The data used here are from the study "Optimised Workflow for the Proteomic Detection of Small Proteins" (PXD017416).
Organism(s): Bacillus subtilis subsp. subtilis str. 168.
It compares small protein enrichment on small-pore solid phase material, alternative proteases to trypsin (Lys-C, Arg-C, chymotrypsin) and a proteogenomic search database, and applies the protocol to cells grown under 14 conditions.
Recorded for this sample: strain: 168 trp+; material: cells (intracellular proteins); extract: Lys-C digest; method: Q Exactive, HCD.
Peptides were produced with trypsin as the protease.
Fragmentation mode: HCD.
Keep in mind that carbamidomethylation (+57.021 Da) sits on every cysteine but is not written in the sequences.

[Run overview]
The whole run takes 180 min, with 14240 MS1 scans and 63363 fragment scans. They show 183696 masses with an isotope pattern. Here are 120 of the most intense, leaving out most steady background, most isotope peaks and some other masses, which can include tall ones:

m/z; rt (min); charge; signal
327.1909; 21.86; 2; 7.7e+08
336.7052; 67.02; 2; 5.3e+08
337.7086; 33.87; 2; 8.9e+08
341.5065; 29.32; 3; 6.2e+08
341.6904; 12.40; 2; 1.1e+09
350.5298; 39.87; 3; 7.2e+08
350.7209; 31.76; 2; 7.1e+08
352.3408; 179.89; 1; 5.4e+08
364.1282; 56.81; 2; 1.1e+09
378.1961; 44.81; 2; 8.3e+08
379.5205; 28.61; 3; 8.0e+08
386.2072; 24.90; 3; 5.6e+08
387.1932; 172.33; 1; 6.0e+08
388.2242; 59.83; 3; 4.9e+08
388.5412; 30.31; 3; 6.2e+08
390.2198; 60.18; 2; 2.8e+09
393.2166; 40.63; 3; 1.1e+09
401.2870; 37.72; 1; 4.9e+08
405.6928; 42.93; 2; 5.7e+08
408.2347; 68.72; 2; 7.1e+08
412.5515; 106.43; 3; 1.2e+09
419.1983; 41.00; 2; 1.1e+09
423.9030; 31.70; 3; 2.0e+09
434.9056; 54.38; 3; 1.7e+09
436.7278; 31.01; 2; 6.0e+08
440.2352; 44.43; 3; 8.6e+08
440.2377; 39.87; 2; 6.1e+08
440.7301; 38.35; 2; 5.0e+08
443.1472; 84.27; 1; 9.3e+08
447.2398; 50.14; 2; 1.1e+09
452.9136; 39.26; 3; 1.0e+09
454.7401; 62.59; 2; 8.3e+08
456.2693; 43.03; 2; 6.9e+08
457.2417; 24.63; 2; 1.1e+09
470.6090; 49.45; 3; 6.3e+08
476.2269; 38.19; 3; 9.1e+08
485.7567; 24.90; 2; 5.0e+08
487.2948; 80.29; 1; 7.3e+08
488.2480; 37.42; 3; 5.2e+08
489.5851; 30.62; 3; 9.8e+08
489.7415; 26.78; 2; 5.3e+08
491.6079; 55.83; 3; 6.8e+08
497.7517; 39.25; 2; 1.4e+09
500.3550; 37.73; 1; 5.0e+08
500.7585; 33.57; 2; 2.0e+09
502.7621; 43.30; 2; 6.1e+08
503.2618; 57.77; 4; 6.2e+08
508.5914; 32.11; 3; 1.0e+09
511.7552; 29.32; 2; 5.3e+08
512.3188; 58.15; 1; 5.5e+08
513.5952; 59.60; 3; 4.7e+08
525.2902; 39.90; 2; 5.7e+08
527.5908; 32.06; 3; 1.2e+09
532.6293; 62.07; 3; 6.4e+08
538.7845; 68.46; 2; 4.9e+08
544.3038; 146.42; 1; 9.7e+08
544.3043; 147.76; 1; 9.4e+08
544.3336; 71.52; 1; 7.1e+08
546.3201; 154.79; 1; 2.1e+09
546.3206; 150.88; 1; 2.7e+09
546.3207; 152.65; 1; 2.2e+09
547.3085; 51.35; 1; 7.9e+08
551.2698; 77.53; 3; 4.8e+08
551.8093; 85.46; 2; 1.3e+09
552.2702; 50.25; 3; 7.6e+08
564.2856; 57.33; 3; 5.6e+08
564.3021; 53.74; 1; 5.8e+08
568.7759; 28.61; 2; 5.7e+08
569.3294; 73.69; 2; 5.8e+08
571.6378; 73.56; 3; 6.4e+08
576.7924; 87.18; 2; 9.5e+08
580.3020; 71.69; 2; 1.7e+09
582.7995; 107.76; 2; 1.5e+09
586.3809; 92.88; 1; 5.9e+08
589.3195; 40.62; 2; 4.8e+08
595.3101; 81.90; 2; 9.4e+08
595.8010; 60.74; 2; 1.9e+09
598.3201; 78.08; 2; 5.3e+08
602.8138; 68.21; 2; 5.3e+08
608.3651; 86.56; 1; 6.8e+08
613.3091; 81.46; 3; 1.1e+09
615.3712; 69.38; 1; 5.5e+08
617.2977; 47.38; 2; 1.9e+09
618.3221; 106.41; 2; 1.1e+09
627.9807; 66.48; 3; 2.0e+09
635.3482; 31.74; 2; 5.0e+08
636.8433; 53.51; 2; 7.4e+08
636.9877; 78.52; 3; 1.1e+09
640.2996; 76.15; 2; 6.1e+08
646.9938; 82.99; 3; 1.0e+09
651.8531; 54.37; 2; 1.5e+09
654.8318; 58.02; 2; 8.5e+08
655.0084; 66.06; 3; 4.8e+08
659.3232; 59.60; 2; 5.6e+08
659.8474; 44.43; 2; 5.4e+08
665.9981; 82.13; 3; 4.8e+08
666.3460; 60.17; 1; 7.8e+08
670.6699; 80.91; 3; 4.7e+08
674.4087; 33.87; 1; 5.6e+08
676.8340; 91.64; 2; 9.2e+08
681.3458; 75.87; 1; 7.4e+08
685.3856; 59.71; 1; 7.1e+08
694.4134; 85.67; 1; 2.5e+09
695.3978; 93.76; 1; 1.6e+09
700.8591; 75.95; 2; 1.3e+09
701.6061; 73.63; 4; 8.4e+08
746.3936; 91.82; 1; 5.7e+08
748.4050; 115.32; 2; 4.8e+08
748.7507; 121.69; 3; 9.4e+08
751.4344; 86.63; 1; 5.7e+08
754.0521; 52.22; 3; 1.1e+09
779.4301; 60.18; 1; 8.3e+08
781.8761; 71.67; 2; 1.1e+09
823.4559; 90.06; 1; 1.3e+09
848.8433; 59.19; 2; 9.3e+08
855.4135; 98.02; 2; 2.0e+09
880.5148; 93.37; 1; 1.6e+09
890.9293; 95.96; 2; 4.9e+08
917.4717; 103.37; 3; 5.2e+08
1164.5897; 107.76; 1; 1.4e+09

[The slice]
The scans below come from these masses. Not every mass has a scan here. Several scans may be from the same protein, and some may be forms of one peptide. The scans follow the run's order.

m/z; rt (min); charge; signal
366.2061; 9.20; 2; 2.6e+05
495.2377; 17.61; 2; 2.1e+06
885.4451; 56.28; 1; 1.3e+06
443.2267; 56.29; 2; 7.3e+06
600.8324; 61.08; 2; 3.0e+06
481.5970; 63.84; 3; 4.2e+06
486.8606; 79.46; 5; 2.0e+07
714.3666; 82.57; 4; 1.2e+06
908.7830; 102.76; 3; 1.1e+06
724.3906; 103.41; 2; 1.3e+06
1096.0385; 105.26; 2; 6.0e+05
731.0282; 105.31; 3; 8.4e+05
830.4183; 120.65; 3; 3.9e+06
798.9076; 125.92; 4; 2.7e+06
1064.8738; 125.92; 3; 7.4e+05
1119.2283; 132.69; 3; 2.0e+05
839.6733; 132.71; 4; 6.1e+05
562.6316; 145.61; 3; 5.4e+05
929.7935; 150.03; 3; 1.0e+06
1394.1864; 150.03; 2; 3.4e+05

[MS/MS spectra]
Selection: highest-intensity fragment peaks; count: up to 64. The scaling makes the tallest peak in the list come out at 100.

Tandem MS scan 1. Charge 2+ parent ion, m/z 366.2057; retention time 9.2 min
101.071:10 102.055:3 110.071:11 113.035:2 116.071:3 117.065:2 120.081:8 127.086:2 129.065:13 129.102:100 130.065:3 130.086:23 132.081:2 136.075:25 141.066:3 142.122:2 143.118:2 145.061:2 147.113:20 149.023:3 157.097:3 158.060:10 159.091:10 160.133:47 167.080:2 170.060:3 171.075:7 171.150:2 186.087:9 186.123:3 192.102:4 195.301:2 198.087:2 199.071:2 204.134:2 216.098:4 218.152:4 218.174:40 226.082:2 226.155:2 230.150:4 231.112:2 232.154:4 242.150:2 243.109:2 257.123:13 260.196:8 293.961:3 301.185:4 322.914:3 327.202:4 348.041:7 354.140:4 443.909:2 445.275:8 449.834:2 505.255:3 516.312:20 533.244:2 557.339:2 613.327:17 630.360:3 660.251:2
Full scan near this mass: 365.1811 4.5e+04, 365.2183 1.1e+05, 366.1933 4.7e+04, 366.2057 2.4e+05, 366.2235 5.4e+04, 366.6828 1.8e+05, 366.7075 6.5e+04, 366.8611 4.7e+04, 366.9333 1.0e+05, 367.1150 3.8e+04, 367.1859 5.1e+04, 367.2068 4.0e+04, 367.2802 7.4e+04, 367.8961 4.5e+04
Candidate: TNAGQIK (0.98)
From: Enolase (eno, P37869)
Peak annotations: 101.07 imm Q, 129.10 y1-H2O, 130.09 y1-NH3, 147.11 y1, 198.09 b2-H2O, 199.07 b2-NH3, 216.10 b2, 243.11 NAG internal, 257.12 AGQ internal, 260.20 y2, 445.28 y4, 516.31 y5, 613.33 y6-NH3, 630.36 y6

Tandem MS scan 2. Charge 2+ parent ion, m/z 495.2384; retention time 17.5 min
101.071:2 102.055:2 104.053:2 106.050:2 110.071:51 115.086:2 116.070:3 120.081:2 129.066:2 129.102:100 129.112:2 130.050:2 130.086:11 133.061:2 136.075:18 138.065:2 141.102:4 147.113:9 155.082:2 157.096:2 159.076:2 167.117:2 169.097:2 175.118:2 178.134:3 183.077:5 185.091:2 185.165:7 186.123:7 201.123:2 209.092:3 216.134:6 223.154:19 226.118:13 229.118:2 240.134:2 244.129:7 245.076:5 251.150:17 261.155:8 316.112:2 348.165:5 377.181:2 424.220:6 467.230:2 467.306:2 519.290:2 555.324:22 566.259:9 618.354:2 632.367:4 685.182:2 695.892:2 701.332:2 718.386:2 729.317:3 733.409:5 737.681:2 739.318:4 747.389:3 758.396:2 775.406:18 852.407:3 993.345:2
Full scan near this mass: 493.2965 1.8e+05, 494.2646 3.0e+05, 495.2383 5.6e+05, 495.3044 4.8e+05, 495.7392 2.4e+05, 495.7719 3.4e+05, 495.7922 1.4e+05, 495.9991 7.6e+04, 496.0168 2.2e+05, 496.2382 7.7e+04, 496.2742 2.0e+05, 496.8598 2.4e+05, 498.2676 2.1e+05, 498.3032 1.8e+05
Candidate: HLDEAYNK (0.98)
From: Uncharacterized protein YvfG (yvfG, P71066)
Peak annotations: 102.06 imm E, 110.07 imm H, 129.10 y1-H2O, 130.09 y1-NH3, 136.08 imm Y, 147.11 y1, 223.15 a2, 244.13 y2-NH3, 251.15 b2, 261.16 y2, 316.11 DEA internal, 348.17 b3-H2O, 424.22 y3, 566.26 b5, 729.32 b6, 739.32 y6, 852.41 y7

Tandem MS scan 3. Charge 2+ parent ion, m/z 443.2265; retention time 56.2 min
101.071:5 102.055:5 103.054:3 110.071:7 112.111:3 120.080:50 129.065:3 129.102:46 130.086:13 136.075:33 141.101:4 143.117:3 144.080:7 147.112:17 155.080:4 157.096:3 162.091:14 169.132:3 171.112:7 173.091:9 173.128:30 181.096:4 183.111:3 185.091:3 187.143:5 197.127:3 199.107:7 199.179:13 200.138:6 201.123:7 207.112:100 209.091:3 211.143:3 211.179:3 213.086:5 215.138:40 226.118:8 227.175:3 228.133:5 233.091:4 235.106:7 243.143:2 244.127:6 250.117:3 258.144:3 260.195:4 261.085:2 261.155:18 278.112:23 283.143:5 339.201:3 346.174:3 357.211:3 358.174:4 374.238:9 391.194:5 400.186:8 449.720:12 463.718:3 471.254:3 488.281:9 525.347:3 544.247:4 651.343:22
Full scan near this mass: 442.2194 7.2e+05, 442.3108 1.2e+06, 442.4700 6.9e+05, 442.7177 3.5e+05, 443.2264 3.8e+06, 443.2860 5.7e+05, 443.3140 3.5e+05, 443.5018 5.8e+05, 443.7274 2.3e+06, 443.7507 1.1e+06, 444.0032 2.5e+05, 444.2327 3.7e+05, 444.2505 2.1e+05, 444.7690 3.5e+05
Candidate: SFYNLNK (0.99)
From: Enolase (eno, P37869)
Peak annotations: 120.08 imm F, 129.10 y1-H2O, 130.09 y1-NH3, 136.08 imm Y, 147.11 y1, 200.14 NL-CO internal, 207.11 a2, 228.13 NL internal, 235.11 b2, 243.14 y2-H2O, 244.13 y2-NH3, 250.12 YN-CO internal, 261.16 y2, 278.11 YN internal, 357.21 y3-NH3, 374.24 y3, 391.19 y6-NH3++, 471.25 y4-NH3, 488.28 y4, 651.34 y5

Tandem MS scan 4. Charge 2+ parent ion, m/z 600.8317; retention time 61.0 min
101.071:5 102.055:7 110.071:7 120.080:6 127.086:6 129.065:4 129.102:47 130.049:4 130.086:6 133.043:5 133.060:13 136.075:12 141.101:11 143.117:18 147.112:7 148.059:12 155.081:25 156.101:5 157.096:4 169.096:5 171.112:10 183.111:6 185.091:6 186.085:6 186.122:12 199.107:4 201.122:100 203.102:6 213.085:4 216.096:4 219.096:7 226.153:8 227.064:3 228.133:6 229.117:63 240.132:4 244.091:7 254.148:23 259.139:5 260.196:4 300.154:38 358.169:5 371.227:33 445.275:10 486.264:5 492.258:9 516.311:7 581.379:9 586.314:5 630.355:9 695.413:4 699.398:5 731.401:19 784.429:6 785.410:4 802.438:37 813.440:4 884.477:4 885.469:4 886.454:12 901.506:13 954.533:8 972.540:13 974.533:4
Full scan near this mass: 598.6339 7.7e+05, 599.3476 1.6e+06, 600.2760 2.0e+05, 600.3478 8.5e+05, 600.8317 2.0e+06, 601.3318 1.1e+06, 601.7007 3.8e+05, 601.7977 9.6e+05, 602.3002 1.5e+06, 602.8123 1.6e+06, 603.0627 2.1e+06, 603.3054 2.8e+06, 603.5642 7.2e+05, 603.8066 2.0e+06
Compared with scan 1, the neutral mass is about 469.25 Da heavier. The peaks in common include that scan's y1, y2, y4, y5 and y6.
Candidate: DIAVATNAGQIK (0.99)
From: Enolase (eno, P37869)
Peak annotations: 101.07 imm Q, 129.07 AG internal, 129.10 y1-H2O, 130.09 y1-NH3, 143.12 AV-CO internal, 147.11 y1, 171.11 AV internal, 186.09 NA internal, 201.12 a2, 216.10 TN internal, 229.12 b2, 260.20 y2, 300.15 b3, 358.17 ATNA internal, 371.23 y3-NH3, 445.28 y4, 516.31 y5, 630.36 y6, 731.40 y7, 784.43 y8-H2O, 785.41 y8-NH3, 802.44 y8, 884.48 y9-NH3, 901.51 y9, 954.53 y10-H2O, 972.54 y10

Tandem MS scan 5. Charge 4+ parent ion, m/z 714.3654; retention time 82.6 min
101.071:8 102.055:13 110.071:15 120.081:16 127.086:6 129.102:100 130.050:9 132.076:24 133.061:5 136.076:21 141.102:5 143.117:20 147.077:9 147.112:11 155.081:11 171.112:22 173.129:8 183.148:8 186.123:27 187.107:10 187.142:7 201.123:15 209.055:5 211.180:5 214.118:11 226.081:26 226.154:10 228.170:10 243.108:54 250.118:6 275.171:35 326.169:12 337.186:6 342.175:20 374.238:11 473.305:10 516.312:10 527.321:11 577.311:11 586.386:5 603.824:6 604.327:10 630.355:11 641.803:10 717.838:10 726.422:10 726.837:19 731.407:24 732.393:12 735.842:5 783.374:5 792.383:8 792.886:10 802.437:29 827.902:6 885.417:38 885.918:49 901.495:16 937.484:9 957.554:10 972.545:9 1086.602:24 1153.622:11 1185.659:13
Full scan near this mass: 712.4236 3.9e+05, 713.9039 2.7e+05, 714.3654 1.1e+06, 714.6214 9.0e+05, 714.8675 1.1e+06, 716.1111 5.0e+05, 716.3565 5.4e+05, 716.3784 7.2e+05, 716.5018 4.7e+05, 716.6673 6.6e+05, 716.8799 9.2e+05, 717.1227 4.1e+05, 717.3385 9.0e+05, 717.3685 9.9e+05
Relative to scan 4, this peptide measures about 1653.78 Da heavier. The peaks in common include scan 4's y1, y5, y6, y7, y8 and y10.
Candidate: AVISHRSGETEDSTIADIAVATNAGQIK (0.99)
From: Enolase (eno, P37869)
Peak annotations: 101.07 imm Q, 102.06 imm E, 110.07 imm H, 129.10 y1-H2O, 143.12 a2, 147.11 y1, 171.11 b2, 243.11 NAG internal, 516.31 y5, 630.36 y6, 641.80 b12++, 726.84 b14-H2O++, 731.41 y7, 735.84 b14++, 783.37 b15-H2O++, 792.38 b15++, 792.89 b15++ isotope, 802.44 y8, 827.90 b16++, 885.42 b17++, 885.92 b17++ isotope, 937.48 b9, 972.55 y10

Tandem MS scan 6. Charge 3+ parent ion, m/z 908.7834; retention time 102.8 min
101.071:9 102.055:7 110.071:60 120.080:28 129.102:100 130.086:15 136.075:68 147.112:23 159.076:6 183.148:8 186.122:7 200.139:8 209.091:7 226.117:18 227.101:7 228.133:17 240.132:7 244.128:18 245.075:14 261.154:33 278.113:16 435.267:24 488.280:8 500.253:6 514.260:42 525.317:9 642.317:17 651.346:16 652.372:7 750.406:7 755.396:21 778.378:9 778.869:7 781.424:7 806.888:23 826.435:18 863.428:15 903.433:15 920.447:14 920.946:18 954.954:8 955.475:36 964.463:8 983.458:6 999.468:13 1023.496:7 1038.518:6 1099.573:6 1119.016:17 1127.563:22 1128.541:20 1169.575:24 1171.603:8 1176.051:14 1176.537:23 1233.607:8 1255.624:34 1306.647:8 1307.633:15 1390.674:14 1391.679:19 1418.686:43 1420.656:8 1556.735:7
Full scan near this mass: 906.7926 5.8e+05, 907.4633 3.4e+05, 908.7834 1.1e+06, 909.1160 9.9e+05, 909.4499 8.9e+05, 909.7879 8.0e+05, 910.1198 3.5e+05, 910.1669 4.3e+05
Compared with scan 3, the neutral mass is about 1838.89 Da heavier. Shared peaks include scan 3's y1, y2, y4 and y5.
Candidate: RIEDQLAETAQYHGINSFYNLNK (0.99)
From: Enolase (eno, P37869)
Peak annotations: 101.07 imm Q, 102.06 imm E, 110.07 imm H, 120.08 imm F, 129.10 y1-H2O, 130.09 y1-NH3, 136.08 imm Y, 147.11 y1, 200.14 IN-CO internal, 228.13 IN internal, 244.13 y2-NH3, 245.08 ED internal, 261.15 y2, 278.11 YN internal, 488.28 y4, 500.25 y8++, 514.26 b4, 642.32 b5, 651.35 y5, 755.40 b6, 778.38 b13++, 806.89 b14++, 826.44 b7, 863.43 b15++, 920.45 b16++, 920.95 b16++ isotope, 954.95 b17-H2O++, 955.48 b8, 1038.52 b9-H2O, 1099.57 a10, 1119.02 b19++, 1127.56 b10, 1169.58 y10, 1176.05 b20++, 1255.62 b11, 1306.65 y11, 1418.69 b12

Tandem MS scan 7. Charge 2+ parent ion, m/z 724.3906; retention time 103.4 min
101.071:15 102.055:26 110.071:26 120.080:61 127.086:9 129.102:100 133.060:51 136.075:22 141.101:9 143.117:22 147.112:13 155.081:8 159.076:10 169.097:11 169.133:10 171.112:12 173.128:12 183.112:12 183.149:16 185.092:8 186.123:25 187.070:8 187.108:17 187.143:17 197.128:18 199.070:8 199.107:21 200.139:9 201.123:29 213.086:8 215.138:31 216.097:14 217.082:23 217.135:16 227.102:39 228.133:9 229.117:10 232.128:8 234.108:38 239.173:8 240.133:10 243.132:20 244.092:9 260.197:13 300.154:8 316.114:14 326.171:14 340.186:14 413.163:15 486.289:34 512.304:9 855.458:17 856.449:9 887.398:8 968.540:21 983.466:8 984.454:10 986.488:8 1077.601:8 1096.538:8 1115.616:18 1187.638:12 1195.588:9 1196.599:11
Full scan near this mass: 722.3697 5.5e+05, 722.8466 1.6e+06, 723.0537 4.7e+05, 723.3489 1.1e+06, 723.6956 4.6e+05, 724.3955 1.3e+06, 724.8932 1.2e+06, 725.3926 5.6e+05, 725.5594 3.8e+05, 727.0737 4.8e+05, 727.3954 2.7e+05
Candidate: KVQLVGDDLFVTN (0.85)
From: Enolase (eno, P37869)
Peak annotations: 101.07 imm Q, 120.08 imm F, 133.06 y1, 216.10 y2-H2O, 217.08 y2-NH3, 234.11 y2, 855.46 b8, 968.54 b9, 1115.62 b10

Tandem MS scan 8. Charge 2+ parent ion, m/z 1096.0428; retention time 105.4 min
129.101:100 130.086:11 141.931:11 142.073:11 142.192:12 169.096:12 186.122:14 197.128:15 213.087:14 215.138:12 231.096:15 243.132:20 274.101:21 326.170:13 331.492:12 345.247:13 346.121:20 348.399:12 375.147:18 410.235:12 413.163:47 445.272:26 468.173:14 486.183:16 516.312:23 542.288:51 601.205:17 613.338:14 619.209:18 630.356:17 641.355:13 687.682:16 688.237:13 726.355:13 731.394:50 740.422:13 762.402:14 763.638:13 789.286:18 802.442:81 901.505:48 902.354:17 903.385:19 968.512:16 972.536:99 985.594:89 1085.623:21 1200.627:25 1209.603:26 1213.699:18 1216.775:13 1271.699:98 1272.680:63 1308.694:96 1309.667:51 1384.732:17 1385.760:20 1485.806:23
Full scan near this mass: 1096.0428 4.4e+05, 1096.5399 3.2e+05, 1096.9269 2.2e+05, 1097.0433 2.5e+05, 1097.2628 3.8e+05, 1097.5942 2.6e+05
Relative to scan 5, this peptide measures about 663.36 Da lighter. The peaks in common include scan 5's y5, y6, y7, y8 and y10.
Candidate: SGETEDSTIADIAVATNAGQIK (0.99)
From: Enolase (eno, P37869)
Peak annotations: 129.10 y1-H2O, 130.09 y1-NH3, 274.10 b3, 346.12 TED internal, 375.15 b4, 445.27 y4, 486.18 b5-H2O, 516.31 y5, 601.21 b6-H2O, 613.34 y6-NH3, 619.21 b6, 630.36 y6, 688.24 b7-H2O, 731.39 y7, 789.29 b8-H2O, 802.44 y8, 901.51 y9, 902.35 b9-H2O, 972.54 y10, 1085.62 y11, 1200.63 y12, 1271.70 y13, 1485.81 y15

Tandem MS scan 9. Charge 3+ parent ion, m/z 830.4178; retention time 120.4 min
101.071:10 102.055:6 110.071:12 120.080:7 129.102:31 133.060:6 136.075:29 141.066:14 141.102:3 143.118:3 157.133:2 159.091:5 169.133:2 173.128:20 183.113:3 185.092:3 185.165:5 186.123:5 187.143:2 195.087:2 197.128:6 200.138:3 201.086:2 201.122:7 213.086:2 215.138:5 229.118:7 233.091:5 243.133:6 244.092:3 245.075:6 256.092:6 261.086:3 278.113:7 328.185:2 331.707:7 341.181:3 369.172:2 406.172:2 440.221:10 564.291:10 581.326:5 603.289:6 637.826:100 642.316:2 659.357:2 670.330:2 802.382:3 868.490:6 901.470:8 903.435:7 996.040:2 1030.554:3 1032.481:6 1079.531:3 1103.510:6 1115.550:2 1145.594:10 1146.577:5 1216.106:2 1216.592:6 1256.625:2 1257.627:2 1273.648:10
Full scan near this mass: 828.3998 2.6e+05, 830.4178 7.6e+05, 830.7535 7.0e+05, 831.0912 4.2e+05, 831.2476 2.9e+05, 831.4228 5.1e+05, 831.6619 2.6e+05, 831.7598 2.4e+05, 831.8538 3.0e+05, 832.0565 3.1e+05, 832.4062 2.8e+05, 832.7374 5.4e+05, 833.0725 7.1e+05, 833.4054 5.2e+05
Candidate: YNQLLRIEDQLAETAQYHGIN (0.99)
From: Enolase (eno, P37869)
Peak annotations: 101.07 imm Q, 102.06 imm E, 110.07 imm H, 133.06 y1, 136.08 imm Y, 229.12 y2-NH3, 261.09 b2-NH3, 278.11 b2, 406.17 b3, 440.22 y4, 564.29 b9-H2O++, 603.29 y5, 802.38 y7, 903.44 y8, 1030.55 b8, 1032.48 y9, 1103.51 y10, 1145.59 b9, 1216.59 y11, 1256.63 b10-NH3, 1257.63 b10-NH3 isotope, 1273.65 b10

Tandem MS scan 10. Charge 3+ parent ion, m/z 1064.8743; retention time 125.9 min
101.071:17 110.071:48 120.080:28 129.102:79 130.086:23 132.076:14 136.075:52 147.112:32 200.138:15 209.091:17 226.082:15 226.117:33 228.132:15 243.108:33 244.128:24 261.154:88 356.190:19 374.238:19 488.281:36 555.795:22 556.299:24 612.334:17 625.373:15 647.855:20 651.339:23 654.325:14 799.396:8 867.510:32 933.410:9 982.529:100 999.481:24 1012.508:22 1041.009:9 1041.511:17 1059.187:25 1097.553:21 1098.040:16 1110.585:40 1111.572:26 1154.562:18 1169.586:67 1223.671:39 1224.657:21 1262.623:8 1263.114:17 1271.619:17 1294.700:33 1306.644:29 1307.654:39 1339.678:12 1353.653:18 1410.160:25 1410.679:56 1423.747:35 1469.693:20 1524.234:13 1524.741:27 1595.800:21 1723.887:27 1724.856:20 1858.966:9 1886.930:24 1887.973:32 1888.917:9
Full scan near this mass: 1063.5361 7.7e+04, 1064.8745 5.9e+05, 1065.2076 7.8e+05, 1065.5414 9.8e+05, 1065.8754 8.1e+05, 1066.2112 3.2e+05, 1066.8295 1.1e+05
Against scan 6, this peptide measures about 468.27 Da heavier. Recurring here: that scan's y1, y2, y4, y5, y10 and y11. Moved by the same mass: scan 6's b4 to 982.53 (b8 here), b5 to 1110.59 (b9 here), b6 to 1223.67 (b10 here), b7 to 1294.70 (b11 here), b8 to 1423.75 (b12 here).
Candidate: NQLLRIEDQLAETAQYHGINSFYNLNK (0.99)
From: Enolase (eno, P37869)
Peak annotations: 101.07 imm Q, 110.07 imm H, 120.08 imm F, 129.10 y1-H2O, 130.09 y1-NH3, 136.08 imm Y, 147.11 y1, 200.14 IN-CO internal, 226.08 b2-NH3, 228.13 IN internal, 243.11 b2, 244.13 y2-NH3, 261.15 y2, 356.19 b3, 374.24 y3, 488.28 y4, 555.80 b9++, 556.30 b9++ isotope, 612.33 b10++, 625.37 b5, 647.86 b11++, 651.34 y5, 799.40 y13++, 867.51 b7, 982.53 b8, 999.48 y8, 1012.51 b17++, 1041.01 b18++, 1041.51 b18++ isotope, 1059.19 precursor-NH3+++, 1097.55 b19++, 1110.59 b9, 1154.56 y20-H2O++, 1169.59 y10, 1223.67 b10, 1262.62 b22-H2O++, 1263.11 b22-NH3++, 1271.62 b22++, 1294.70 b11, 1306.64 y11, 1307.65 y11 isotope, 1353.65 y23-H2O++, 1410.16 b24++, 1410.68 y24-NH3++, 1423.75 b12, 1469.69 y12, 1723.89 b15, 1886.93 b16

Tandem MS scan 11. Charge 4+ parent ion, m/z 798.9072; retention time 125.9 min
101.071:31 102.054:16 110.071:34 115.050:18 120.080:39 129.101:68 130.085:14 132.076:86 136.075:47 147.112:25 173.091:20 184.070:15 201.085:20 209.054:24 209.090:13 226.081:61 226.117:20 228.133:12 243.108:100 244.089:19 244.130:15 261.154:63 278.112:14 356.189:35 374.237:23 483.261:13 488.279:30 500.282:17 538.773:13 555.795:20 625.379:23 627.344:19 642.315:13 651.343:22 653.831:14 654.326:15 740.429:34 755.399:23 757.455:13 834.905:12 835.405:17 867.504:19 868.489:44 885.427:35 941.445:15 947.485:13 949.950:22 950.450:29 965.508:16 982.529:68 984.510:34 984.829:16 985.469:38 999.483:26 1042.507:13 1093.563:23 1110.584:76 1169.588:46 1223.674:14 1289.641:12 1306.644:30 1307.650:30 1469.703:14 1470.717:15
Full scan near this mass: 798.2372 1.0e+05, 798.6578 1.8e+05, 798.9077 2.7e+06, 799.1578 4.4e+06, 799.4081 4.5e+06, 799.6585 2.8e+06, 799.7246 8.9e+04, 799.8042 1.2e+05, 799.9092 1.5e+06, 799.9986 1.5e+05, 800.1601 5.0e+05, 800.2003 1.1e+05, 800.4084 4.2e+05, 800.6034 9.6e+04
Same neutral mass as scan 10, at another charge and at about the same time. Recurring here: scan 10's y2, y3, y4, y5, y8, y10, y11 and y12.
Candidate: NQLLRIEDQLAETAQYHGINSFYNLNK (0.99)
From: Enolase (eno, P37869)
Peak annotations: 101.07 imm Q, 102.05 imm E, 110.07 imm H, 120.08 imm F, 129.10 y1-H2O, 130.09 y1-NH3, 136.08 imm Y, 147.11 y1, 173.09 TA internal, 201.09 AE internal, 226.08 b2-NH3, 228.13 IN internal, 243.11 b2, 244.09 DQ internal, 244.13 y2-NH3, 261.15 y2, 278.11 YN internal, 356.19 b3, 374.24 y3, 488.28 y4, 555.80 b9++, 625.38 b5, 651.34 y5, 653.83 y11++, 834.91 y14++, 835.41 y14++ isotope, 867.50 b7, 885.43 y15++, 941.45 y16-NH3++, 949.95 y16++, 950.45 y16++ isotope, 965.51 b8-NH3, 982.53 b8, 985.47 y17++, 999.48 y8, 1093.56 b9-NH3, 1110.58 b9, 1169.59 y10, 1223.67 b10, 1306.64 y11, 1307.65 y11 isotope, 1469.70 y12, 1470.72 y12 isotope

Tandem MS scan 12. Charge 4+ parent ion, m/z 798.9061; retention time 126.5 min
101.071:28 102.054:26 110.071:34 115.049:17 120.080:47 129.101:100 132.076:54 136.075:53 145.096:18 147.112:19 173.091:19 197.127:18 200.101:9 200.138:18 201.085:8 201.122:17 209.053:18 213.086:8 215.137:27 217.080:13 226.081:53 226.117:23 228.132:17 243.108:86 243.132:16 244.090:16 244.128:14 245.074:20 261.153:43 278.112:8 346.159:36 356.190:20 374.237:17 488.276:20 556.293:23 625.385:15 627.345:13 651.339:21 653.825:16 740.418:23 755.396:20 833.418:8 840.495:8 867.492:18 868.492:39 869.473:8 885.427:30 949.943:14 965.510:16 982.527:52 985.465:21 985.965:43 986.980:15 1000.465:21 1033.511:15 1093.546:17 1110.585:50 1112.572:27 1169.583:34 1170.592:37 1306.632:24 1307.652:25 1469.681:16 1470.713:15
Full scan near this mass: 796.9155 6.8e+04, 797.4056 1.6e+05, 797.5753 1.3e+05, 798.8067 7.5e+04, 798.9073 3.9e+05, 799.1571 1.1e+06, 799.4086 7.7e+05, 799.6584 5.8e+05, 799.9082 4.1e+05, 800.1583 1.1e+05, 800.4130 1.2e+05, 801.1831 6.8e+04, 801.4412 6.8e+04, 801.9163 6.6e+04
Same precursor as scan 11. Recurring here: that scan's y5, y10, y11, y11++, y12, y15++, y16++ and y17++.
Candidate: NQLLRIEDQLAETAQYHGINSFYNLNK (0.99)
From: Enolase (eno, P37869)
Peak annotations: 101.07 imm Q, 102.05 imm E, 110.07 imm H, 120.08 imm F, 129.10 y1-H2O, 136.08 imm Y, 145.10 TA-CO internal, 147.11 y1, 173.09 TA internal, 200.10 AQ internal, 200.14 IN-CO internal, 201.09 AE internal, 215.14 IE-CO internal, 217.08 ED-CO internal, 226.08 b2-NH3, 228.13 IN internal, 243.11 b2, 243.13 IE internal, 244.09 DQ internal, 244.13 y2-NH3, 245.07 ED internal, 261.15 y2, 278.11 YN internal, 356.19 b3, 374.24 y3, 488.28 y4, 651.34 y5, 653.83 y11++, 867.49 b7, 885.43 y15++, 949.94 y16++, 965.51 b8-NH3, 982.53 b8, 985.47 y17++, 985.97 y17++ isotope, 1033.51 y18-NH3++, 1093.55 b9-NH3, 1110.59 b9, 1112.57 y9, 1169.58 y10, 1170.59 y10 isotope, 1306.63 y11, 1469.68 y12

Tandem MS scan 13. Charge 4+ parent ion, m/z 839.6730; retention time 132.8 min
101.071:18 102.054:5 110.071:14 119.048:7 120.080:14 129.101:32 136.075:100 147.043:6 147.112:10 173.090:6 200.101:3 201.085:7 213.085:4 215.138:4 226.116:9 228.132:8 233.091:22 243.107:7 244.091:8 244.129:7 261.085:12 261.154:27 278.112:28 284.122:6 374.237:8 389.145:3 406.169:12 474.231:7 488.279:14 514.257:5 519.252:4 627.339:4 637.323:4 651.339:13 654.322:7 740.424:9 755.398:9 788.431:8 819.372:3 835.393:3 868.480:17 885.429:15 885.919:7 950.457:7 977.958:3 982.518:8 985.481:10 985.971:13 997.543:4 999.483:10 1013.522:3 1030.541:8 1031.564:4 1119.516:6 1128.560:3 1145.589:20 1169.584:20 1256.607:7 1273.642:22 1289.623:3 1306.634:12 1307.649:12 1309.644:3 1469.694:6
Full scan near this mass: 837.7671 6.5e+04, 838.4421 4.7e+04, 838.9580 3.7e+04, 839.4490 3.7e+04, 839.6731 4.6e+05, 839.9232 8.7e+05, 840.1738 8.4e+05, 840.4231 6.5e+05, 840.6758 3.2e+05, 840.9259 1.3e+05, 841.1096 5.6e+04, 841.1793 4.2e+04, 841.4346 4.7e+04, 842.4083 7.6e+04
Compared with scan 10, this peptide measures about 163.06 Da heavier. Shared peaks include scan 10's y2, y3, y4, y5, y8, y10, y11 and y12. Moved by the same mass: that scan's b2 to 406.17 (b3 here), b3 to 519.25 (b4 here), b5 to 788.43 (b6 here), b8 to 1145.59 (b9 here), b9 to 1273.64 (b10 here).
Candidate: YNQLLRIEDQLAETAQYHGINSFYNLNK (0.99)
From: Enolase (eno, P37869)
Peak annotations: 101.07 imm Q, 102.05 imm E, 110.07 imm H, 120.08 imm F, 129.10 y1-H2O, 136.08 imm Y, 147.11 y1, 173.09 TA internal, 200.10 AQ internal, 201.09 AE internal, 228.13 IN internal, 243.11 NQ internal, 244.09 DQ internal, 244.13 y2-NH3, 261.09 b2-NH3, 261.15 y2, 278.11 b2, 374.24 y3, 389.15 b3-NH3, 406.17 b3, 488.28 y4, 514.26 RIED internal, 519.25 b4, 637.32 b10++, 651.34 y5, 788.43 b6, 885.43 y7, 999.48 y8, 1013.52 b8-NH3, 1128.56 b9-NH3, 1145.59 b9, 1169.58 y10, 1256.61 b10-NH3, 1273.64 b10, 1289.62 y11-NH3, 1306.63 y11, 1307.65 y11 isotope, 1469.69 y12

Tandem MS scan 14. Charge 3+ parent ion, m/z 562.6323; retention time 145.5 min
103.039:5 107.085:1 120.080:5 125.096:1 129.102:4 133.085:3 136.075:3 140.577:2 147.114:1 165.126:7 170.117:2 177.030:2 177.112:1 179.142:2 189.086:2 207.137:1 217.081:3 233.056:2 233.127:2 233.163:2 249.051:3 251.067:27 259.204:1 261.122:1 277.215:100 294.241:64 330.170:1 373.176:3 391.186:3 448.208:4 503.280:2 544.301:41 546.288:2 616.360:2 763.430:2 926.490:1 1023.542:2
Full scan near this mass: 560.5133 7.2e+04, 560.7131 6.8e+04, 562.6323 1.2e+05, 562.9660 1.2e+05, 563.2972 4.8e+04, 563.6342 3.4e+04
Candidate: SELFSVPYFIENLK (0.90)
From: Uncharacterized protein YvfG (yvfG, P71066)
Peak annotations: 120.08 imm F, 129.10 y1-H2O, 136.08 imm Y, 147.11 y1, 189.09 a2, 217.08 b2, 503.28 y4, 616.36 y5, 763.43 y6, 926.49 y7, 1023.54 y8

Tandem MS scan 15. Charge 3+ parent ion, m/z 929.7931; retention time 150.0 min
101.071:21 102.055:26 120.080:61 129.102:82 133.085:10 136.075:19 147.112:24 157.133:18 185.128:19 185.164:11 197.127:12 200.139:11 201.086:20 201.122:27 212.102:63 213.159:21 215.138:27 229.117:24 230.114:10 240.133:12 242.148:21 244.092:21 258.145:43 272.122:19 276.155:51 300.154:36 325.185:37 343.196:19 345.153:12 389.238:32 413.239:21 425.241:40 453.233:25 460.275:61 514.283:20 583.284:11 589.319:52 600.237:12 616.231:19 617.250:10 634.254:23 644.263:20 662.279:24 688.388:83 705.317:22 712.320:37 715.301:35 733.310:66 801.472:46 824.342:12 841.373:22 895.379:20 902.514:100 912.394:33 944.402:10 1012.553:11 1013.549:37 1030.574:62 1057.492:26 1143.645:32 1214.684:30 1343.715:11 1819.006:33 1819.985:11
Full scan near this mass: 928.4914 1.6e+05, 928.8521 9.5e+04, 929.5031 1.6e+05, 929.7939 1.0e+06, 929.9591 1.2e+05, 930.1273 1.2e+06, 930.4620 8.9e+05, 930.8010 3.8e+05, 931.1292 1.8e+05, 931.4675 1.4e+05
Candidate: VGDEGGFAPNLGSNEEALQTIVEAIEK (0.99)
From: Enolase (eno, P37869)
Peak annotations: 101.07 imm Q, 102.06 imm E, 120.08 imm F, 129.10 a2, 147.11 y1, 157.13 AL-CO internal, 185.13 AL internal, 185.16 IV-CO internal, 197.13 TI-H2O internal, 201.09 EA internal, 201.12 VE-CO internal, 212.10 PN internal, 213.16 IV internal, 215.14 TI internal, 229.12 VE internal, 230.11 QT internal, 242.15 LQ internal, 244.09 NE internal, 258.15 y2-H2O, 272.12 b3, 276.16 y2, 300.15 VEA internal, 325.19 PNL internal, 343.20 LQT internal, 389.24 y3, 413.24 IVEA internal, 460.28 y4, 583.28 PNLGSN internal, 589.32 y5, 644.26 b7-H2O, 662.28 b7, 688.39 y6, 705.32 a8, 715.30 b8-H2O, 733.31 b8, 801.47 y7, 902.51 y8, 944.40 b10, 1012.55 y9-H2O, 1013.55 y9-NH3, 1030.57 y9, 1057.49 b11, 1143.65 y10, 1214.68 y11, 1343.72 y12

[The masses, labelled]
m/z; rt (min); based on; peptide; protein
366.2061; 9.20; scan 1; TNAGQIK; eno
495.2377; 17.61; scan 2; HLDEAYNK; yvfG
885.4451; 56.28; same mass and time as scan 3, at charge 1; SFYNLNK; eno
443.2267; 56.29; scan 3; SFYNLNK; eno
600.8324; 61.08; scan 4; DIAVATNAGQIK; eno
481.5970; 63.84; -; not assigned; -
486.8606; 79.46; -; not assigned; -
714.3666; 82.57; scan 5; AVISHRSGETEDSTIADIAVATNAGQIK; eno
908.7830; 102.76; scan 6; RIEDQLAETAQYHGINSFYNLNK; eno
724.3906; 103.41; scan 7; KVQLVGDDLFVTN; eno
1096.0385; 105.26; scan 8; SGETEDSTIADIAVATNAGQIK; eno
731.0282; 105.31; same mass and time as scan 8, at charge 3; SGETEDSTIADIAVATNAGQIK; eno
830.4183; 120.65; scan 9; YNQLLRIEDQLAETAQYHGIN; eno
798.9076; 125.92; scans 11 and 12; NQLLRIEDQLAETAQYHGINSFYNLNK; eno
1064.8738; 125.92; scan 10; NQLLRIEDQLAETAQYHGINSFYNLNK; eno
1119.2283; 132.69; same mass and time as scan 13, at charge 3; YNQLLRIEDQLAETAQYHGINSFYNLNK; eno
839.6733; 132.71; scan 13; YNQLLRIEDQLAETAQYHGINSFYNLNK; eno
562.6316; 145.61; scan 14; SELFSVPYFIENLK; yvfG
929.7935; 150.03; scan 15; VGDEGGFAPNLGSNEEALQTIVEAIEK; eno
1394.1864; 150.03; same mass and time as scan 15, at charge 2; VGDEGGFAPNLGSNEEALQTIVEAIEK; eno

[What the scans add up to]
- Scans 1, 3, 4, 5, 6, 7, 8, 9, 10, 11, 12, 13 and 15: 11 peptides of Enolase (eno, P37869). These scans cover residues 202-228, 308-320, 363-390 and 403-430 of its 430 residues.
- Scans 2 and 14: 2 peptides of Uncharacterized protein YvfG (yvfG, P71066). These scans cover residues 2-15 and 58-65 of its 72 residues.